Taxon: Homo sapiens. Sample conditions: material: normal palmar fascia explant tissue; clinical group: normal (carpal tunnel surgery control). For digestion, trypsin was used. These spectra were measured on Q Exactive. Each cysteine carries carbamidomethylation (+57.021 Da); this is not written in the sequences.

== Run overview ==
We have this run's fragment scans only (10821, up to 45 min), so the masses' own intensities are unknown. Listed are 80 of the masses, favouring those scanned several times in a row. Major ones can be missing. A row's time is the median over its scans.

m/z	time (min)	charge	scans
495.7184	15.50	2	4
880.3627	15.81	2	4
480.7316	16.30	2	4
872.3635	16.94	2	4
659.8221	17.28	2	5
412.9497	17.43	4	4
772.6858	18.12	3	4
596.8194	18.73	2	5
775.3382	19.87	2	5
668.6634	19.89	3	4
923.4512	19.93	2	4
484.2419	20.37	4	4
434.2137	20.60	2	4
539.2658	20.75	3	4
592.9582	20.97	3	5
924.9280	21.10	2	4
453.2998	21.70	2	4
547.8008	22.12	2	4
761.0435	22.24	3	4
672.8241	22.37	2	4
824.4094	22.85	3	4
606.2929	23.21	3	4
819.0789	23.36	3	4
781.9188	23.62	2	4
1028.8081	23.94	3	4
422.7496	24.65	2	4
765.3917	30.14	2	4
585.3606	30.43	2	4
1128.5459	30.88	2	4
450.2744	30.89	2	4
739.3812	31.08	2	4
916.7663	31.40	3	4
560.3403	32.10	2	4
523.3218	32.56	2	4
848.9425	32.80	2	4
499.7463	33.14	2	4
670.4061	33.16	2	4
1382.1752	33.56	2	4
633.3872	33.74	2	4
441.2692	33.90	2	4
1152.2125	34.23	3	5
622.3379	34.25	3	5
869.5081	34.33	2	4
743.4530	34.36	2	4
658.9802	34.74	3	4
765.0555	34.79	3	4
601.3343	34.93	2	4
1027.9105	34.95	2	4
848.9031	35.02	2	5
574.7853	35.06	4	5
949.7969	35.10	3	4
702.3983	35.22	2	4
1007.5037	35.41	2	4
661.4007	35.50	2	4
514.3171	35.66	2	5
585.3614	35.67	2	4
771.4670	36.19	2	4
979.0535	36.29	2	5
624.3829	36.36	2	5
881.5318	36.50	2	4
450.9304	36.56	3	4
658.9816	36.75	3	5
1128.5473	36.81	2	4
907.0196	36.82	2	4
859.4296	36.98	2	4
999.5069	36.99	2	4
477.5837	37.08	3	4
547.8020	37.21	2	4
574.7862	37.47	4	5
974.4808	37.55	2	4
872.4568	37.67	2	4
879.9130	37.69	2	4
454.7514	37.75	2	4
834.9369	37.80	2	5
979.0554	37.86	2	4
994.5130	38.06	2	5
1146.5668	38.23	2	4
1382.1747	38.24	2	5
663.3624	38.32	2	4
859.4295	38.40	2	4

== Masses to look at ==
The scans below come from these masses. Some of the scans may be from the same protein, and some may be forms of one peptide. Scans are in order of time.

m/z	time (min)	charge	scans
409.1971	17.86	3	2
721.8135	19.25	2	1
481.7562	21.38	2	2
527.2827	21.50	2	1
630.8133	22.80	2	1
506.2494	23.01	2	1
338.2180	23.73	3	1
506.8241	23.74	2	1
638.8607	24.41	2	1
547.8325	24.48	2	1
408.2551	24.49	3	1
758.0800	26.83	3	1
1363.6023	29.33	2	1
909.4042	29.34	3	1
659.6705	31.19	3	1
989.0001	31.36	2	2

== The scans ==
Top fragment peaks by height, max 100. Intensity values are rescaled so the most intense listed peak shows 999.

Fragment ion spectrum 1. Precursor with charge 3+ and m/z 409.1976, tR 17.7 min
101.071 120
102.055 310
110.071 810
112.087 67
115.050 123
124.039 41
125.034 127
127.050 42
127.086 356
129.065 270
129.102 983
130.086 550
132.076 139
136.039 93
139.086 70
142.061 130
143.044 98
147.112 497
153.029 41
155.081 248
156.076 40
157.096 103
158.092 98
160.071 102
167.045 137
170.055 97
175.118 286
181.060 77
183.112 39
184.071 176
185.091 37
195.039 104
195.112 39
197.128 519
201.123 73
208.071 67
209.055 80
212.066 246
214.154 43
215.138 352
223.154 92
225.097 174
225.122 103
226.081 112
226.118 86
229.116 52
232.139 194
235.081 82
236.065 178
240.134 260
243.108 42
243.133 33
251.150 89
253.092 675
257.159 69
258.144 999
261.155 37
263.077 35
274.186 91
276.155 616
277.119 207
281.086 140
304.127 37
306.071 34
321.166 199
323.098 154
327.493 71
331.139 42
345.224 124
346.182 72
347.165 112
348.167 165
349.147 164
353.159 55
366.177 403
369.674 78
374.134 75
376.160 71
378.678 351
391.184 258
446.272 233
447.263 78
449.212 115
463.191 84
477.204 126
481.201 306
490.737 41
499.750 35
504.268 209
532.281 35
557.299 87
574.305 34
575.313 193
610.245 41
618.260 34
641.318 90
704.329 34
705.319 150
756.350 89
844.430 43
Leading candidate: NNQIDHIDEK - 98%
From: Lumican (LUM, P51884)
Fragment matches: 147.11 (y1 +K) | 276.16 (y2 +E) | 391.18 (y3 +D) | 504.27 (y4 +I) | 641.32 (y5 +H) | 321.17 (y5²⁺) | 756.35 (y6 +D) | 378.68 (y6²⁺) | 129.10 (y1-H2O) | 130.09 (y1-NH3) | 258.14 (y2-H2O) | 369.67 (y6-H2O²⁺) | 490.74 (y8-NH3²⁺) | 212.07 (b2-NH3) | 366.18 (int IDH) | 481.20 (int DHID) | 101.07 (Q immonium) | 102.06 (E immonium) | 110.07 (H immonium)
Likely also present: GPAGPSGPAGKDGR (3+, m/z 408.54): 155.08 (b2) | 175.12 (y1) | 226.12 (b3) | 232.14 (y2) | 347.17 (y3) | 532.28 (y5) | 844.43 (y9)

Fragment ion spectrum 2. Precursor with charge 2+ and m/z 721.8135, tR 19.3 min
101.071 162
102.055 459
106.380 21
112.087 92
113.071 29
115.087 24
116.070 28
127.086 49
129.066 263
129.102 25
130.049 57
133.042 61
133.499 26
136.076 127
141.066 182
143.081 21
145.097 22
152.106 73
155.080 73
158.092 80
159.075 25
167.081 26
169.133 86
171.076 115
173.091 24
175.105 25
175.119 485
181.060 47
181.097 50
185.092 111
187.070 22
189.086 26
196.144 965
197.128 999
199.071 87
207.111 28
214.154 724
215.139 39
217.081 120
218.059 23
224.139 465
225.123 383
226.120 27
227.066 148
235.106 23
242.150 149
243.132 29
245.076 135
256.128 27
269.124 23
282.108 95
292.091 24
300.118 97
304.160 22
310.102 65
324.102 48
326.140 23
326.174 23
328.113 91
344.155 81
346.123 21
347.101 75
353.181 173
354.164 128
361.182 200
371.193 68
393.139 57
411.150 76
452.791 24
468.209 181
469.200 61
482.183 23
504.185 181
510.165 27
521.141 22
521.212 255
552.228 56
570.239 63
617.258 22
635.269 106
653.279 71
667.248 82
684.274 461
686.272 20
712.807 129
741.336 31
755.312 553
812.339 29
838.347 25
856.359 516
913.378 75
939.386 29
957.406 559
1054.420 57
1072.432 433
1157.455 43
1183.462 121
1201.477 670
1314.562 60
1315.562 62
Leading candidate: QLEDTTAYCGER - 99%
From: Myosin-binding protein C, slow-type (MYBPC1, Q00872)
Fragment matches: 175.12 (y1 +R) | 304.16 (y2 +E) | 361.18 (y3 +G) | 521.21 (y4 +C) | 684.27 (y5 +Y) | 755.31 (y6 +A) | 856.36 (y7 +T) | 957.41 (y8 +T) | 1072.43 (y9 +D) | 1201.48 (y10 +E) | 1314.56 (y11 +L) | 242.15 (b2 +QL) | 371.19 (b3 +E) | 158.09 (y1-NH3) | 344.16 (y3-NH3) | 504.19 (y4-NH3) | 667.25 (y5-NH3) | 838.35 (y7-H2O) | 1054.42 (y9-H2O) | 1183.46 (y10-H2O) | 224.14 (b2-H2O) | 225.12 (b2-NH3) | 353.18 (b3-H2O) | 354.16 (b3-NH3) | 468.21 (b4-H2O) | 570.24 (b5-NH3) | 741.34 (b7-H2O) | 101.07 (a1) | 214.15 (a2) | 712.81 (prec-H2O²⁺) | 145.10 (int TA-CO) | 155.08 (int TA-H2O) | 159.08 (int GE-CO) | 173.09 (int TA) | 187.07 (int GE) | 189.09 (int DT-CO) | 199.07 (int DT-H2O) | 207.11 (int AY-CO) | 215.14 (int LE-CO) | 217.08 (int DT) | 218.06 (int CG) | 227.07 (int ED-H2O) | 235.11 (int AY) | 243.13 (int LE) | 245.08 (int ED) | 324.10 (int YC) | 328.11 (int EDT-H2O) | 346.12 (int EDT) | 347.10 (int CGE) | 510.17 (int YCGE) | 102.06 (E immonium) | 112.09 (R-NH3 immonium) | 133.04 (C(cam) immonium) | 136.08 (Y immonium) | 1315.56 (y11 13C)

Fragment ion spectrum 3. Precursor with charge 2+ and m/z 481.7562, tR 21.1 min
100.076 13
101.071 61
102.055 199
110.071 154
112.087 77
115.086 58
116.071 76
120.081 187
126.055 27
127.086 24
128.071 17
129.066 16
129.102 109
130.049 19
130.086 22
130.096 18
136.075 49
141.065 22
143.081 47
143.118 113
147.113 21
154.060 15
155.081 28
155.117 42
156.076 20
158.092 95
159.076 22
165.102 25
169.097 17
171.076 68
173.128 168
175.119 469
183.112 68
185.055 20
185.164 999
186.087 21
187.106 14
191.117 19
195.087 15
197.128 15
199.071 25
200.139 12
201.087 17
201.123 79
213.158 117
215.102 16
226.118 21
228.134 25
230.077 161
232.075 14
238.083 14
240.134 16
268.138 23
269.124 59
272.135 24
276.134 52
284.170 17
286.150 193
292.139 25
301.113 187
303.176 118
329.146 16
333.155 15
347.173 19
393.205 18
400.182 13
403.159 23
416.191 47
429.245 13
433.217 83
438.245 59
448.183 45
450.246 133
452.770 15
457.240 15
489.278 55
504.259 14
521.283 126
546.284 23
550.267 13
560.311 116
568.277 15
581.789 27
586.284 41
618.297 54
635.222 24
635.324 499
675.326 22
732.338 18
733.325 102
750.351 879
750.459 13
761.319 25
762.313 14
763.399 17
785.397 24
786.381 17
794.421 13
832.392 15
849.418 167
Leading candidate: LVDNAFQR - 99%
From: Keratocan (KERA, O60938)
Fragment matches: 175.12 (y1 +R) | 303.18 (y2 +Q) | 450.25 (y3 +F) | 521.28 (y4 +A) | 635.32 (y5 +N) | 750.35 (y6 +D) | 849.42 (y7 +V) | 213.16 (b2 +LV) | 158.09 (y1-NH3) | 286.15 (y2-NH3) | 433.22 (y3-NH3) | 504.26 (y4-NH3) | 618.30 (y5-NH3) | 732.34 (y6-H2O) | 733.33 (y6-NH3) | 832.39 (y7-NH3) | 185.16 (a2) | 186.09 (int NA) | 187.11 (int VD-CO) | 215.10 (int VD) | 230.08 (int DN) | 276.13 (int FQ) | 301.11 (int DNA) | 329.15 (int VDN) | 333.16 (int NAF) | 347.17 (int AFQ) | 400.18 (int VDNA) | 448.18 (int DNAF) | 101.07 (Q immonium) | 112.09 (R-NH3 immonium) | 120.08 (F immonium)

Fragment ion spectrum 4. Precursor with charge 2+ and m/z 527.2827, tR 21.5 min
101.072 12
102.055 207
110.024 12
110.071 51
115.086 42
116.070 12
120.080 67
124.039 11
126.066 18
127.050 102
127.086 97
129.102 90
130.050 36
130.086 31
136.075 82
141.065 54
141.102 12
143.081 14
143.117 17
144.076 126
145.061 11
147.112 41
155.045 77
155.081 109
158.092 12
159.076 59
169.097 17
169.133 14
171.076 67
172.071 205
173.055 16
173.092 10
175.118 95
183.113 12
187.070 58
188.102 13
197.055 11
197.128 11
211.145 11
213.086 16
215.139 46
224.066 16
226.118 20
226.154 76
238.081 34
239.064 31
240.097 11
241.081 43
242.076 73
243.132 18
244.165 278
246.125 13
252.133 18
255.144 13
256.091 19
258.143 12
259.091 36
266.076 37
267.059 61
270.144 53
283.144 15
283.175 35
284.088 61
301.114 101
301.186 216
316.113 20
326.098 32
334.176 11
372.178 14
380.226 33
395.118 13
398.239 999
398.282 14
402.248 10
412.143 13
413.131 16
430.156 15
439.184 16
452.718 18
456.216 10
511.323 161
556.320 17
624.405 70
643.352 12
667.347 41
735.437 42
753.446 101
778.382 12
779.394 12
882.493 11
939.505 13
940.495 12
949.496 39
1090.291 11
Leading candidate: NGEEIIPGPK - 99%
From: Myosin-binding protein C, slow-type (MYBPC1, Q00872)
Fragment matches: 147.11 (y1 +K) | 244.17 (y2 +P) | 301.19 (y3 +G) | 398.24 (y4 +P) | 511.32 (y5 +I) | 624.41 (y6 +I) | 753.45 (y7 +E) | 882.49 (y8 +E) | 939.51 (y9 +G) | 172.07 (b2 +NG) | 301.11 (b3 +E) | 430.16 (b4 +E) | 129.10 (y1-H2O) | 130.09 (y1-NH3) | 226.15 (y2-H2O) | 283.18 (y3-H2O) | 380.23 (y4-H2O) | 735.44 (y7-H2O) | 155.05 (b2-NH3) | 284.09 (b3-NH3) | 412.14 (b4-H2O) | 413.13 (b4-NH3) | 144.08 (a2) | 127.09 (int PG-CO) | 155.08 (int PG) | 159.08 (int GE-CO) | 187.07 (int GE) | 211.15 (int IP) | 215.14 (int EI-CO) | 241.08 (int EE-H2O) | 243.13 (int EI) | 252.13 (int PGP) | 259.09 (int EE) | 316.11 (int GEE) | 372.18 (int EEI) | 102.06 (E immonium)

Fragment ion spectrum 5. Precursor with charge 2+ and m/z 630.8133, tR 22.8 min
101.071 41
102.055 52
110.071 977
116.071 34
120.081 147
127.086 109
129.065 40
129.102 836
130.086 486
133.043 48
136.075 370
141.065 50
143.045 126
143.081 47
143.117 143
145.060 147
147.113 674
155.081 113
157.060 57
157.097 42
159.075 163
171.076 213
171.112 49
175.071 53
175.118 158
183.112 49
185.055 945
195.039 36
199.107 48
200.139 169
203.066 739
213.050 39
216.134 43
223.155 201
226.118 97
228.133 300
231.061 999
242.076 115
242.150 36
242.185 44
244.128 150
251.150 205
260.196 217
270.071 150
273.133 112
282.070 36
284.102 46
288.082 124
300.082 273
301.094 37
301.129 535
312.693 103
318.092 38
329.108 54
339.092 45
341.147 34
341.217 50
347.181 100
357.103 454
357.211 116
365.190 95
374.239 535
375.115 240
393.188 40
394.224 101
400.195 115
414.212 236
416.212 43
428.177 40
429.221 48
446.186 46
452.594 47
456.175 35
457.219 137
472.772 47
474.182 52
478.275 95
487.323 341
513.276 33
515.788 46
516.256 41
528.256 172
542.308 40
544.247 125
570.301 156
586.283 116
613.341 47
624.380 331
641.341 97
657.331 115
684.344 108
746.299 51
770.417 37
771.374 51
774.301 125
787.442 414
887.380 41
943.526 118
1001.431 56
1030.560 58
Leading candidate: DDSGVYHINLK - 99%
From: Myosin-binding protein C, slow-type (MYBPC1, Q00872)
Fragment matches: 147.11 (y1 +K) | 260.20 (y2 +L) | 374.24 (y3 +N) | 487.32 (y4 +I) | 624.38 (y5 +H) | 312.69 (y5²⁺) | 787.44 (y6 +Y) | 394.22 (y6²⁺) | 943.53 (y8 +GV) | 1030.56 (y9 +S) | 515.79 (y9²⁺) | 231.06 (b2 +DD) | 318.09 (b3 +S) | 375.12 (b4 +G) | 474.18 (b5 +V) | 774.30 (b7 +YH) | 887.38 (b8 +I) | 1001.43 (b9 +N) | 129.10 (y1-H2O) | 130.09 (y1-NH3) | 242.19 (y2-H2O) | 357.21 (y3-NH3) | 770.42 (y6-NH3) | 213.05 (b2-H2O) | 300.08 (b3-H2O) | 357.10 (b4-H2O) | 456.18 (b5-H2O) | 203.07 (a2) | 446.19 (a5) | 145.06 (int SG) | 157.10 (int GV) | 200.14 (int IN-CO) | 223.16 (int HI-CO) | 226.12 (int SGV-H2O) | 228.13 (int IN) | 244.13 (int SGV) | 251.15 (int HI) | 273.13 (int YH-CO) | 301.13 (int YH) | 341.22 (int INL) | 365.19 (int HIN) | 400.20 (int VYH) | 414.21 (int YHI) | 457.22 (int GVYH) | 478.28 (int HINL) | 513.28 (int VYHI) | 528.26 (int YHIN) | 110.07 (H immonium) | 136.08 (Y immonium)

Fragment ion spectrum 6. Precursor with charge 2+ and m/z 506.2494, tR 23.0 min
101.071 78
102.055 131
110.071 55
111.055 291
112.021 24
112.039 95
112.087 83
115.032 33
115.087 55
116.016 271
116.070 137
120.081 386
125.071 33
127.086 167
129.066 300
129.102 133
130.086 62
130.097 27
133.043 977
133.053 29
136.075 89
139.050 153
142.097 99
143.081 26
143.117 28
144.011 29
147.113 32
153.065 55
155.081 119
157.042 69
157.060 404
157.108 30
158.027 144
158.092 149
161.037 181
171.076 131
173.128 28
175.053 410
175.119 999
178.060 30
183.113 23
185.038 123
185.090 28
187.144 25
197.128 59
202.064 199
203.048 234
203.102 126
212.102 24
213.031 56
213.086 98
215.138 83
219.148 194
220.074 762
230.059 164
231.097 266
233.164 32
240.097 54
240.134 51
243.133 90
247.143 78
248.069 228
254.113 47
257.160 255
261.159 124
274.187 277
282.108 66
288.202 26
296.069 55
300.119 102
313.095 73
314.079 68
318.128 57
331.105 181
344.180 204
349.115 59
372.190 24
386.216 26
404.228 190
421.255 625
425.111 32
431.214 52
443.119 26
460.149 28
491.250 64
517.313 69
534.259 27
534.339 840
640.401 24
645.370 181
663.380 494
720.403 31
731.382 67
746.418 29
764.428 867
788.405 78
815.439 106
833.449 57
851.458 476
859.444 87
Leading candidate: CSTELFVR - 99%
From: Myosin-binding protein C, slow-type (MYBPC1, Q00872)
Fragment matches: 175.12 (y1 +R) | 274.19 (y2 +V) | 421.26 (y3 +F) | 534.34 (y4 +L) | 663.38 (y5 +E) | 764.43 (y6 +T) | 851.46 (y7 +S) | 248.07 (b2 +CS) | 349.12 (b3 +T) | 157.11 (y1-H2O) | 158.09 (y1-NH3) | 257.16 (y2-NH3) | 404.23 (y3-NH3) | 517.31 (y4-NH3) | 645.37 (y5-H2O) | 746.42 (y6-H2O) | 833.45 (y7-H2O) | 230.06 (b2-H2O) | 331.11 (b3-H2O) | 460.15 (b4-H2O) | 133.04 (a1) | 220.07 (a2) | 203.10 (int TE-CO) | 213.09 (int TE-H2O) | 215.14 (int EL-CO) | 219.15 (int FV-CO) | 231.10 (int TE) | 233.16 (int LF-CO) | 243.13 (int EL) | 247.14 (int FV) | 261.16 (int LF) | 300.12 (int STE-H2O) | 318.13 (int STE) | 344.18 (int TEL) | 431.21 (int STEL) | 491.25 (int TELF) | 102.06 (E immonium) | 112.09 (R-NH3 immonium) | 120.08 (F immonium)

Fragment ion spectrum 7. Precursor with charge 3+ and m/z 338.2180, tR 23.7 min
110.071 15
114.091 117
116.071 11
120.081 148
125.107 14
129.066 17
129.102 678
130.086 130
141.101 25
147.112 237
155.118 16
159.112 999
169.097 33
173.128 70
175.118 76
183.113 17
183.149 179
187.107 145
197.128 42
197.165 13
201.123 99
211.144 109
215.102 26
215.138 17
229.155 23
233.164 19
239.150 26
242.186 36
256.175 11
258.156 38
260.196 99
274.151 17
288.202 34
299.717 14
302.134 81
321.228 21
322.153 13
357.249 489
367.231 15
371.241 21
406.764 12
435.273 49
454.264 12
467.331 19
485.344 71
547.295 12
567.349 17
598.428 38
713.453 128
Leading candidate: LSVDLKPLK - 99%
From: Myosin-binding protein C, slow-type (MYBPC1, Q00872)
Fragment matches: 147.11 (y1 +K) | 260.20 (y2 +L) | 357.25 (y3 +P) | 485.34 (y4 +K) | 598.43 (y5 +L) | 299.72 (y5²⁺) | 713.45 (y6 +D) | 406.76 (y7²⁺ +V) | 201.12 (b2 +LS) | 129.10 (y1-H2O) | 130.09 (y1-NH3) | 242.19 (y2-H2O) | 467.33 (y4-H2O) | 183.11 (b2-H2O) | 173.13 (a2) | 302.13 (int SVD) | 454.26 (int DLKP)

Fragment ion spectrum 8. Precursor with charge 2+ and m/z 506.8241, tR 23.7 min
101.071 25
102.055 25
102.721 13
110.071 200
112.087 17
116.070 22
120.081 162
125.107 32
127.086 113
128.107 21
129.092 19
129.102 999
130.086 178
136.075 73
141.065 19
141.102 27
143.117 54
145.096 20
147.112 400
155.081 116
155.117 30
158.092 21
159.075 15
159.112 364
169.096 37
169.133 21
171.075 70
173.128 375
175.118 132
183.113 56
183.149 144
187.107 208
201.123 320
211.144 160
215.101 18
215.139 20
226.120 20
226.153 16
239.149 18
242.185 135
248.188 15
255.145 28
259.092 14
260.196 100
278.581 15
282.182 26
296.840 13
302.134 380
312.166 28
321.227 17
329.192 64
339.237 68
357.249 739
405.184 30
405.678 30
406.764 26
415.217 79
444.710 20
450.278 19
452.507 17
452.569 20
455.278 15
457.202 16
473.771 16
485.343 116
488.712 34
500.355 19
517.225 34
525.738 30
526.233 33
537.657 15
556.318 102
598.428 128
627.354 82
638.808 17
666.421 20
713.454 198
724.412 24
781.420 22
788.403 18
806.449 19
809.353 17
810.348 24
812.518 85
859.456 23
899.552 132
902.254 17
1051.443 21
Same neutral mass as scan 7, at another charge and at about the same time. Recurring here: scan 7's b2, y1, y2, y3, y4, y5, y6 and y7²⁺.
Leading candidate: LSVDLKPLK - 99%
From: Myosin-binding protein C, slow-type (MYBPC1, Q00872)
Fragment matches: 147.11 (y1 +K) | 260.20 (y2 +L) | 357.25 (y3 +P) | 485.34 (y4 +K) | 598.43 (y5 +L) | 713.45 (y6 +D) | 812.52 (y7 +V) | 406.76 (y7²⁺) | 899.55 (y8 +S) | 450.28 (y8²⁺) | 201.12 (b2 +LS) | 415.22 (b4 +VD) | 129.10 (y1-H2O) | 130.09 (y1-NH3) | 242.19 (y2-H2O) | 339.24 (y3-H2O) | 183.11 (b2-H2O) | 282.18 (b3-H2O) | 173.13 (a2) | 302.13 (int SVD)

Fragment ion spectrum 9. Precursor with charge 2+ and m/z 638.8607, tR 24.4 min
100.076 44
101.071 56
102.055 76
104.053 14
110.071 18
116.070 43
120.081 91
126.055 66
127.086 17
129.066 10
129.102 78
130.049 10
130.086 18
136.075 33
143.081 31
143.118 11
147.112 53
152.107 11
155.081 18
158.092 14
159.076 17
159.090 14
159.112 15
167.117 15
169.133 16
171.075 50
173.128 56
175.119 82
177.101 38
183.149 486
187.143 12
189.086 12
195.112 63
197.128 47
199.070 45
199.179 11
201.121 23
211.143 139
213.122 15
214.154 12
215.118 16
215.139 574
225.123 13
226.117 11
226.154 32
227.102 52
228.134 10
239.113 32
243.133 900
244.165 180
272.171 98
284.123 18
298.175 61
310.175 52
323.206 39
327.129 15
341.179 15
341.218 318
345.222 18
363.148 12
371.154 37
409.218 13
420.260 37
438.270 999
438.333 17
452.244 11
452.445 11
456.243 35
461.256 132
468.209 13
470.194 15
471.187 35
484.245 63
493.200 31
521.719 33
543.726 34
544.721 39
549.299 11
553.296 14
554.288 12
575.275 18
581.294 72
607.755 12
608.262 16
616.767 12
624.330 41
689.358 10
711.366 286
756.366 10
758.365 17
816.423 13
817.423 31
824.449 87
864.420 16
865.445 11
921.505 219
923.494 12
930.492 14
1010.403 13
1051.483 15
Leading candidate: LEIPISGEPPPK - 99%
From: Myosin-binding protein C, slow-type (MYBPC1, Q00872)
Fragment matches: 147.11 (y1 +K) | 244.17 (y2 +P) | 341.22 (y3 +P) | 438.27 (y4 +P) | 624.33 (y6 +GE) | 711.37 (y7 +S) | 824.45 (y8 +I) | 921.51 (y9 +P) | 461.26 (y9²⁺) | 243.13 (b2 +LE) | 129.10 (y1-H2O) | 130.09 (y1-NH3) | 226.15 (y2-H2O) | 323.21 (y3-H2O) | 420.26 (y4-H2O) | 549.30 (y5-H2O) | 225.12 (b2-H2O) | 215.14 (a2) | 167.12 (int PP-CO) | 173.13 (int IS-CO) | 183.15 (int IP-CO) | 195.11 (int PP) | 201.12 (int IS) | 211.14 (int IP) | 227.10 (int EP) | 284.12 (int GEP) | 298.18 (int PIS) | 371.15 (int SGEP) | 581.29 (int PISGEP) | 102.06 (E immonium)

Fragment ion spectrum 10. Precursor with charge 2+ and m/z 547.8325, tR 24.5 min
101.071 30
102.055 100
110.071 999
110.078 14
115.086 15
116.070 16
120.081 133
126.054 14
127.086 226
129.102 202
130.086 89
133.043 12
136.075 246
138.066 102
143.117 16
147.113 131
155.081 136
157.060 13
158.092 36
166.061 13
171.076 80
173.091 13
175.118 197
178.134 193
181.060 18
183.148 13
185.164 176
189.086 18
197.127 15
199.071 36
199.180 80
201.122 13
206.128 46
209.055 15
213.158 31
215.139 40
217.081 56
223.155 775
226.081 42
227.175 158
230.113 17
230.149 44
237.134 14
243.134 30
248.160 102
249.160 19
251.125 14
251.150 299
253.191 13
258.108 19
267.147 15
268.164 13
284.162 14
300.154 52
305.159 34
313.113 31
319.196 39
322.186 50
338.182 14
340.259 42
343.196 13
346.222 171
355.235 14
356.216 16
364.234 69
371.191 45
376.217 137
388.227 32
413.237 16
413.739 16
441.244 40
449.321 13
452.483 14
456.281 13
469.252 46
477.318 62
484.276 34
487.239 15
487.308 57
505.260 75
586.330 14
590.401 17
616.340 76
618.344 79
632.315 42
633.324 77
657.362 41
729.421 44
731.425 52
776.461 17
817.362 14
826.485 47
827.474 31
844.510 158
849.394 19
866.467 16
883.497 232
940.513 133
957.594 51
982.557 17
Leading candidate: HILIIEGATK - 99%
From: Myosin-binding protein C, slow-type (MYBPC1, Q00872)
Fragment matches: 147.11 (y1 +K) | 248.16 (y2 +T) | 319.20 (y3 +A) | 376.22 (y4 +G) | 505.26 (y5 +E) | 618.34 (y6 +I) | 731.43 (y7 +I) | 844.51 (y8 +L) | 957.59 (y9 +I) | 251.15 (b2 +HI) | 364.23 (b3 +L) | 477.32 (b4 +I) | 590.40 (b5 +I) | 776.46 (b7 +EG) | 129.10 (y1-H2O) | 130.09 (y1-NH3) | 230.15 (y2-H2O) | 346.22 (b3-H2O) | 223.16 (a2) | 449.32 (a4) | 155.08 (int AT-H2O) | 173.09 (int AT) | 199.18 (int IL-CO) | 215.14 (int IE-CO) | 227.18 (int IL) | 230.11 (int GAT) | 243.13 (int IE) | 258.11 (int EGA) | 300.15 (int IEG) | 340.26 (int ILI) | 356.22 (int IIE) | 371.19 (int IEGA) | 413.24 (int IIEG) | 102.06 (E immonium) | 110.07 (H immonium)

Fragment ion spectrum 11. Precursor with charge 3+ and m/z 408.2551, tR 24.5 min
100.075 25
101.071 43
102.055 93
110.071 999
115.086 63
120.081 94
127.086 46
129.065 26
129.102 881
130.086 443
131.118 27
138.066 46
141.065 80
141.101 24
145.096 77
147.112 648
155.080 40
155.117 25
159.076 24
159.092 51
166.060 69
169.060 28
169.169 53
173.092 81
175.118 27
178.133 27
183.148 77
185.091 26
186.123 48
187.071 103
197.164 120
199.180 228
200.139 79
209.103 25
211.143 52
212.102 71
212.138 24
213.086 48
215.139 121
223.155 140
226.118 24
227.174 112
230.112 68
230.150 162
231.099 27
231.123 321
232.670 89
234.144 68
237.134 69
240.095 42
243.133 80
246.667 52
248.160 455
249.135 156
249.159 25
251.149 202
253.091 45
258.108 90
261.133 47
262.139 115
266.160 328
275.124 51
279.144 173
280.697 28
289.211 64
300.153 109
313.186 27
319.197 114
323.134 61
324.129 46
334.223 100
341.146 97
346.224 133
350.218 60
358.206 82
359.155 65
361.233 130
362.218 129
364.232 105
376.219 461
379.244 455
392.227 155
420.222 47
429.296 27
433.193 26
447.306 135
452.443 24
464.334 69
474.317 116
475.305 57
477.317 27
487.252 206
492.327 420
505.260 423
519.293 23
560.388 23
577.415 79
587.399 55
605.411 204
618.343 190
Against scan 10, the neutral mass is about 128.09 Da heavier. Shared peaks include scan 10's y1, y2, y3, y4, y5 and y6. Moved by the same mass: that scan's b2 to 379.24 (b3 here), b3 to 492.33 (b4 here), b4 to 605.41 (b5 here).
Leading candidate: KHILIIEGATK - 99%
From: Myosin-binding protein C, slow-type (MYBPC1, Q00872)
Fragment matches: 147.11 (y1 +K) | 248.16 (y2 +T) | 319.20 (y3 +A) | 376.22 (y4 +G) | 505.26 (y5 +E) | 618.34 (y6 +I) | 266.16 (b2 +KH) | 379.24 (b3 +I) | 492.33 (b4 +L) | 246.67 (b4²⁺) | 605.41 (b5 +I) | 129.10 (y1-H2O) | 130.09 (y1-NH3) | 230.15 (y2-H2O) | 358.21 (y4-H2O) | 487.25 (y5-H2O) | 249.14 (b2-NH3) | 361.23 (b3-H2O) | 362.22 (b3-NH3) | 474.32 (b4-H2O) | 475.31 (b4-NH3) | 587.40 (b5-H2O) | 464.33 (a4) | 577.42 (a5) | 101.07 (int GA-CO) | 129.07 (int GA) | 145.10 (int AT-CO) | 155.08 (int AT-H2O) | 159.08 (int EG-CO) | 169.06 (int EG-H2O) | 173.09 (int AT) | 187.07 (int EG) | 199.18 (int IL-CO) | 212.10 (int GAT-H2O) | 215.14 (int IE-CO) | 223.16 (int HI-CO) | 227.17 (int IL) | 230.11 (int GAT) | 240.10 (int EGA-H2O) | 243.13 (int IE) | 251.15 (int HI) | 258.11 (int EGA) | 300.15 (int IEG) | 359.16 (int EGAT) | 364.23 (int HIL) | 477.32 (int HILI) | 102.06 (E immonium) | 110.07 (H immonium)

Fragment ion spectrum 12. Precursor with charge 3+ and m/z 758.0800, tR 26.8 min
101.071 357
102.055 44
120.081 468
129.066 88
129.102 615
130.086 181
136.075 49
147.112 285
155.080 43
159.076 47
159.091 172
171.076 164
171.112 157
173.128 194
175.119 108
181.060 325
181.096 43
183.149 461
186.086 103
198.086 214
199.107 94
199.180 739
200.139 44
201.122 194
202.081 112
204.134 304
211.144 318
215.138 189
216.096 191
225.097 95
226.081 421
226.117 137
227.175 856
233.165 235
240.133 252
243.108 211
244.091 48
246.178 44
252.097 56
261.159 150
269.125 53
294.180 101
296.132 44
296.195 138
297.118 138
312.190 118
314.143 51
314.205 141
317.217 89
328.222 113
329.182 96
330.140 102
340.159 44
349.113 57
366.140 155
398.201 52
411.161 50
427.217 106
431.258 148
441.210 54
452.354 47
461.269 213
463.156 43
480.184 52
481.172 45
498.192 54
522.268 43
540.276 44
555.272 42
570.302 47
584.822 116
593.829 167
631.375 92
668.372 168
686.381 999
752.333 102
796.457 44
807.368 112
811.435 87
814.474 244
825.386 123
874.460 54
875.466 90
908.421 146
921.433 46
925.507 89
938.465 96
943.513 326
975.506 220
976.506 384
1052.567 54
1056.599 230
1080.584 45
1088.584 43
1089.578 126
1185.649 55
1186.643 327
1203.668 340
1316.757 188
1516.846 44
Leading candidate: QNANSQLSILFIEKPQGGTVK - 99%
From: Myosin-binding protein C, slow-type (MYBPC1, Q00872)
Fragment matches: 147.11 (y1 +K) | 246.18 (y2 +V) | 461.27 (y5 +GGT) | 686.38 (y7 +PQ) | 814.47 (y8 +K) | 943.51 (y9 +E) | 1056.60 (y10 +I) | 1203.67 (y11 +F) | 1316.76 (y12 +L) | 1516.85 (y14 +SI) | 243.11 (b2 +QN) | 314.14 (b3 +A) | 129.10 (y1-H2O) | 130.09 (y1-NH3) | 668.37 (y7-H2O) | 796.46 (y8-H2O) | 925.51 (y9-H2O) | 1185.65 (y11-H2O) | 1186.64 (y11-NH3) | 593.83 (y11-NH3²⁺) | 225.10 (b2-H2O) | 226.08 (b2-NH3) | 296.13 (b3-H2O) | 297.12 (b3-NH3) | 411.16 (b4-NH3) | 498.19 (b5-NH3) | 825.39 (b8-H2O) | 938.47 (b9-H2O) | 101.07 (a1) | 198.09 (int GGT-H2O) | 216.10 (int GGT) | 296.20 (int LSI-H2O) | 314.21 (int LSI) | 329.18 (int SQL) | 330.14 (int NSQ) | 340.16 (int PQGG) | 441.21 (int PQGGT) | 540.28 (int PQGGTV) | 102.06 (E immonium) | 120.08 (F immonium)
Likely also present: ILTPLTDQTVNLGK (2+, m/z 756.93): 204.13 (y2) | 227.18 (b2) | 317.22 (y3) | 328.22 (b3) | 431.26 (y4) | 631.38 (y6) | 874.46 (y8) | 975.51 (y9) | 1088.58 (y10)

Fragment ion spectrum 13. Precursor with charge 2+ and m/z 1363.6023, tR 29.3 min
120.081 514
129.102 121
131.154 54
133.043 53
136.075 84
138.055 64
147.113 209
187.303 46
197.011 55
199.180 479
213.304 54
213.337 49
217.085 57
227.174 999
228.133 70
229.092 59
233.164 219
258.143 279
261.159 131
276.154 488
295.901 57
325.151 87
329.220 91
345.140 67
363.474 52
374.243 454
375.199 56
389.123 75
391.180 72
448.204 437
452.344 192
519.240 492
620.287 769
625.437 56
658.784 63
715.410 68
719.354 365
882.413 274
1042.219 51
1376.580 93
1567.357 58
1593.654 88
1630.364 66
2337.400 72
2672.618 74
Leading candidate: ILFINNCQMTDDSEYYVTAGDEK - 99%
From: Myosin-binding protein C, slow-type (MYBPC1, Q00872)
Fragment matches: 147.11 (y1 +K) | 276.15 (y2 +E) | 391.18 (y3 +D) | 448.20 (y4 +G) | 519.24 (y5 +A) | 620.29 (y6 +T) | 719.35 (y7 +V) | 882.41 (y8 +Y) | 1376.58 (y12) | 227.17 (b2 +IL) | 374.24 (b3 +F) | 715.41 (b6 +INN) | 129.10 (y1-H2O) | 258.14 (y2-H2O) | 199.18 (a2) | 228.13 (int IN) | 229.09 (int NN) | 233.16 (int LF-CO) | 261.16 (int LF) | 345.14 (int TAGD) | 375.20 (int FIN) | 389.12 (int NNC) | 120.08 (F immonium) | 133.04 (C(cam) immonium) | 136.08 (Y immonium)

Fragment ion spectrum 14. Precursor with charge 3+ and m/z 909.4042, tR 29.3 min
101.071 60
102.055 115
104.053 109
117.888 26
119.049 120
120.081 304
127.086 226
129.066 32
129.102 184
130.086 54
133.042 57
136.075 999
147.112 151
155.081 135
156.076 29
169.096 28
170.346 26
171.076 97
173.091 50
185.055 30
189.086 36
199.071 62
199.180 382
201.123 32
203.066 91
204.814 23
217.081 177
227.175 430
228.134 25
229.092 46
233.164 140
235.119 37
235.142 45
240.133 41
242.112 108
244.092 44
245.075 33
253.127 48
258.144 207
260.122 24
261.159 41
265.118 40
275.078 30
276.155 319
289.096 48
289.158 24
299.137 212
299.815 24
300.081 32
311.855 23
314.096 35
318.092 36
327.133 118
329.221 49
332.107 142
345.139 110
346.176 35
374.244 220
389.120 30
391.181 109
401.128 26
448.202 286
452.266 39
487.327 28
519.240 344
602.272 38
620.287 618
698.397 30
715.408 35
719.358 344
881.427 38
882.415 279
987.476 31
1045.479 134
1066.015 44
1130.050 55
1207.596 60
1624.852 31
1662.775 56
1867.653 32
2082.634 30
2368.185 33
The same neutral mass as scan 13, in a different charge state and at about the same time. The peaks in common include that scan's y1, y2, y3, y4, y5, y6, y7 and y8.
Leading candidate: ILFINNCQMTDDSEYYVTAGDEK - 99%
From: Myosin-binding protein C, slow-type (MYBPC1, Q00872)
Fragment matches: 147.11 (y1 +K) | 276.16 (y2 +E) | 391.18 (y3 +D) | 448.20 (y4 +G) | 519.24 (y5 +A) | 260.12 (y5²⁺) | 620.29 (y6 +T) | 719.36 (y7 +V) | 882.42 (y8 +Y) | 1045.48 (y9 +Y) | 227.18 (b2 +IL) | 374.24 (b3 +F) | 487.33 (b4 +I) | 715.41 (b6 +NN) | 129.10 (y1-H2O) | 130.09 (y1-NH3) | 258.14 (y2-H2O) | 602.27 (y6-H2O) | 199.18 (a2) | 129.07 (int AG) | 155.08 (int TA-H2O) | 173.09 (int TA) | 185.06 (int DS-H2O) | 189.09 (int TD-CO) | 199.07 (int TD-H2O) | 201.12 (int VT) | 203.07 (int DS) | 217.08 (int TD) | 228.13 (int IN) | 229.09 (int NN) | 233.16 (int LF-CO) | 244.09 (int AGD) | 245.08 (int DE) | 261.16 (int LF) | 275.08 (int NC) | 289.10 (int CQ) | 299.14 (int YY-CO) | 300.08 (int DDS-H2O) | 314.10 (int TDD-H2O) | 318.09 (int DDS) | 327.13 (int YY) | 332.11 (int TDD) | 345.14 (int TAGD) | 389.12 (int NNC) | 101.07 (Q immonium) | 102.06 (E immonium) | 104.05 (M immonium) | 120.08 (F immonium) | 133.04 (C(cam) immonium) | 136.08 (Y immonium)

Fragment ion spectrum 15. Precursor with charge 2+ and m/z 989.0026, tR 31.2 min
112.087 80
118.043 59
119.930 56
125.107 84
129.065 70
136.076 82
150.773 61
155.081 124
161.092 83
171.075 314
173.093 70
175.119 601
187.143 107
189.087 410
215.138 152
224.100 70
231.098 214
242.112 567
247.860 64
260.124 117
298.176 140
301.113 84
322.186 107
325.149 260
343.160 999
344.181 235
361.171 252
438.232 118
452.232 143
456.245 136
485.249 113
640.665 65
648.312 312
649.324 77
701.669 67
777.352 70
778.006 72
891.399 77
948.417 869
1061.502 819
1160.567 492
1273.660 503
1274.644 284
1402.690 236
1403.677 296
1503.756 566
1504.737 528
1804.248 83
Leading candidate: TSATITELVIGNEYYFR - 99%
From: Myosin-binding protein C, slow-type (MYBPC1, Q00872)
Fragment matches: 175.12 (y1 +R) | 322.19 (y2 +F) | 485.25 (y3 +Y) | 648.31 (y4 +Y) | 777.35 (y5 +E) | 891.40 (y6 +N) | 948.42 (y7 +G) | 1061.50 (y8 +I) | 1160.57 (y9 +V) | 1273.66 (y10 +L) | 1402.69 (y11 +E) | 189.09 (b2 +TS) | 260.12 (b3 +A) | 361.17 (b4 +T) | 171.08 (b2-H2O) | 242.11 (b3-H2O) | 343.16 (b4-H2O) | 456.25 (b5-H2O) | 161.09 (a2) | 155.08 (int AT-H2O) | 173.09 (int AT) | 187.14 (int TI-CO) | 215.14 (int TI) | 231.10 (int TE) | 301.11 (int GNE) | 344.18 (int ITE) | 112.09 (R-NH3 immonium) | 136.08 (Y immonium)

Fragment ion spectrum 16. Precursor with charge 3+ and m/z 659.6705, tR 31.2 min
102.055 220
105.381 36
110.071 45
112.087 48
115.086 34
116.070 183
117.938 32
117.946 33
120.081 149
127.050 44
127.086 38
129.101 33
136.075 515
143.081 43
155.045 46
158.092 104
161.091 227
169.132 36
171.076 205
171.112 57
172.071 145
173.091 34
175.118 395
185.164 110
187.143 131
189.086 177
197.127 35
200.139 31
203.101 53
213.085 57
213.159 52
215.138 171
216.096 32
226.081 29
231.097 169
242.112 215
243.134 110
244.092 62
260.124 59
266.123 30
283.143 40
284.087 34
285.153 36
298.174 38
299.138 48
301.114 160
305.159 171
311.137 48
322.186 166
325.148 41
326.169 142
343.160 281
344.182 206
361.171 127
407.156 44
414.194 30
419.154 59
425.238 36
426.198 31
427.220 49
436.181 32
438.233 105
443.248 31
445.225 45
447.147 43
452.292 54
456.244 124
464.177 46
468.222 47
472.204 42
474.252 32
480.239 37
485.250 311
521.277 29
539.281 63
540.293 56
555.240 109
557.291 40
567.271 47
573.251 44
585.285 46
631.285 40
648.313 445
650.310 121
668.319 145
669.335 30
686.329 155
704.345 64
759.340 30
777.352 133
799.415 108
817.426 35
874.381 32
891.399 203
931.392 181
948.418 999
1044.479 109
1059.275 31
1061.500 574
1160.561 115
The same neutral mass as scan 15, in a different charge state and at about the same time. Shared peaks include scan 15's y2, y3, y4, y5, y6, y7, y8 and y9.
Leading candidate: TSATITELVIGNEYYFR - 99%
From: Myosin-binding protein C, slow-type (MYBPC1, Q00872)
Fragment matches: 175.12 (y1 +R) | 322.19 (y2 +F) | 485.25 (y3 +Y) | 648.31 (y4 +Y) | 777.35 (y5 +E) | 891.40 (y6 +N) | 948.42 (y7 +G) | 1061.50 (y8 +I) | 1160.56 (y9 +V) | 189.09 (b2 +TS) | 260.12 (b3 +A) | 361.17 (b4 +T) | 474.25 (b5 +I) | 704.35 (b7 +TE) | 817.43 (b8 +L) | 158.09 (y1-NH3) | 305.16 (y2-NH3) | 468.22 (y3-NH3) | 631.29 (y4-NH3) | 759.34 (y5-H2O) | 874.38 (y6-NH3) | 931.39 (y7-NH3) | 1044.48 (y8-NH3) | 171.08 (b2-H2O) | 242.11 (b3-H2O) | 343.16 (b4-H2O) | 456.24 (b5-H2O) | 557.29 (b6-H2O) | 686.33 (b7-H2O) | 799.42 (b8-H2O) | 161.09 (a2) | 171.11 (int IG) | 172.07 (int GN) | 173.09 (int AT) | 185.16 (int LV-CO) | 187.14 (int TI-CO) | 197.13 (int TI-H2O) | 203.10 (int TE-CO) | 213.09 (int TE-H2O) | 213.16 (int LV) | 215.14 (int TI) | 216.10 (int NE-CO) | 226.08 (int NE-H2O) | 231.10 (int TE) | 243.13 (int EL) | 244.09 (int NE) | 283.14 (int YF-CO) | 285.15 (int IGN) | 301.11 (int GNE) | 311.14 (int YF) | 326.17 (int ITE-H2O) | 344.18 (int ITE) | 407.16 (int NEY) | 414.19 (int IGNE) | 443.25 (int TELV) | 445.23 (int TITE) | 464.18 (int GNEY) | 102.06 (E immonium) | 112.09 (R-NH3 immonium) | 120.08 (F immonium) | 136.08 (Y immonium)

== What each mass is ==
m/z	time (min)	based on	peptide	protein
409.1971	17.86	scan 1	NNQIDHIDEK	LUM
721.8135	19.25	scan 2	QLEDTTAYCGER	MYBPC1
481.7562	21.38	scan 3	LVDNAFQR	KERA
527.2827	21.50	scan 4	NGEEIIPGPK	MYBPC1
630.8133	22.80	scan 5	DDSGVYHINLK	MYBPC1
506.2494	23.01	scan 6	CSTELFVR	MYBPC1
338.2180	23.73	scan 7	LSVDLKPLK	MYBPC1
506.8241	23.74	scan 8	LSVDLKPLK	MYBPC1
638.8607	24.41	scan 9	LEIPISGEPPPK	MYBPC1
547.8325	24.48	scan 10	HILIIEGATK	MYBPC1
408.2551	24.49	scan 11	KHILIIEGATK	MYBPC1
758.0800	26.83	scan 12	QNANSQLSILFIEKPQGGTVK	MYBPC1
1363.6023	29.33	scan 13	ILFINNCQMTDDSEYYVTAGDEK	MYBPC1
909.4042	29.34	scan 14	ILFINNCQMTDDSEYYVTAGDEK	MYBPC1
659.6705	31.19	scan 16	TSATITELVIGNEYYFR	MYBPC1
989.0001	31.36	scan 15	TSATITELVIGNEYYFR	MYBPC1

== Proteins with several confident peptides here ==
- Scans 2, 4, 5, 6, 7, 8, 9, 10, 11, 12, 13, 14, 15 and 16: 11 peptides of Myosin-binding protein C, slow-type (MYBPC1, Q00872). These scans cover residues 50-70, 308-338, 347-358, 377-386, 397-407, 426-434, 545-556, 592-602 and 988-1004 of its 1141 residues.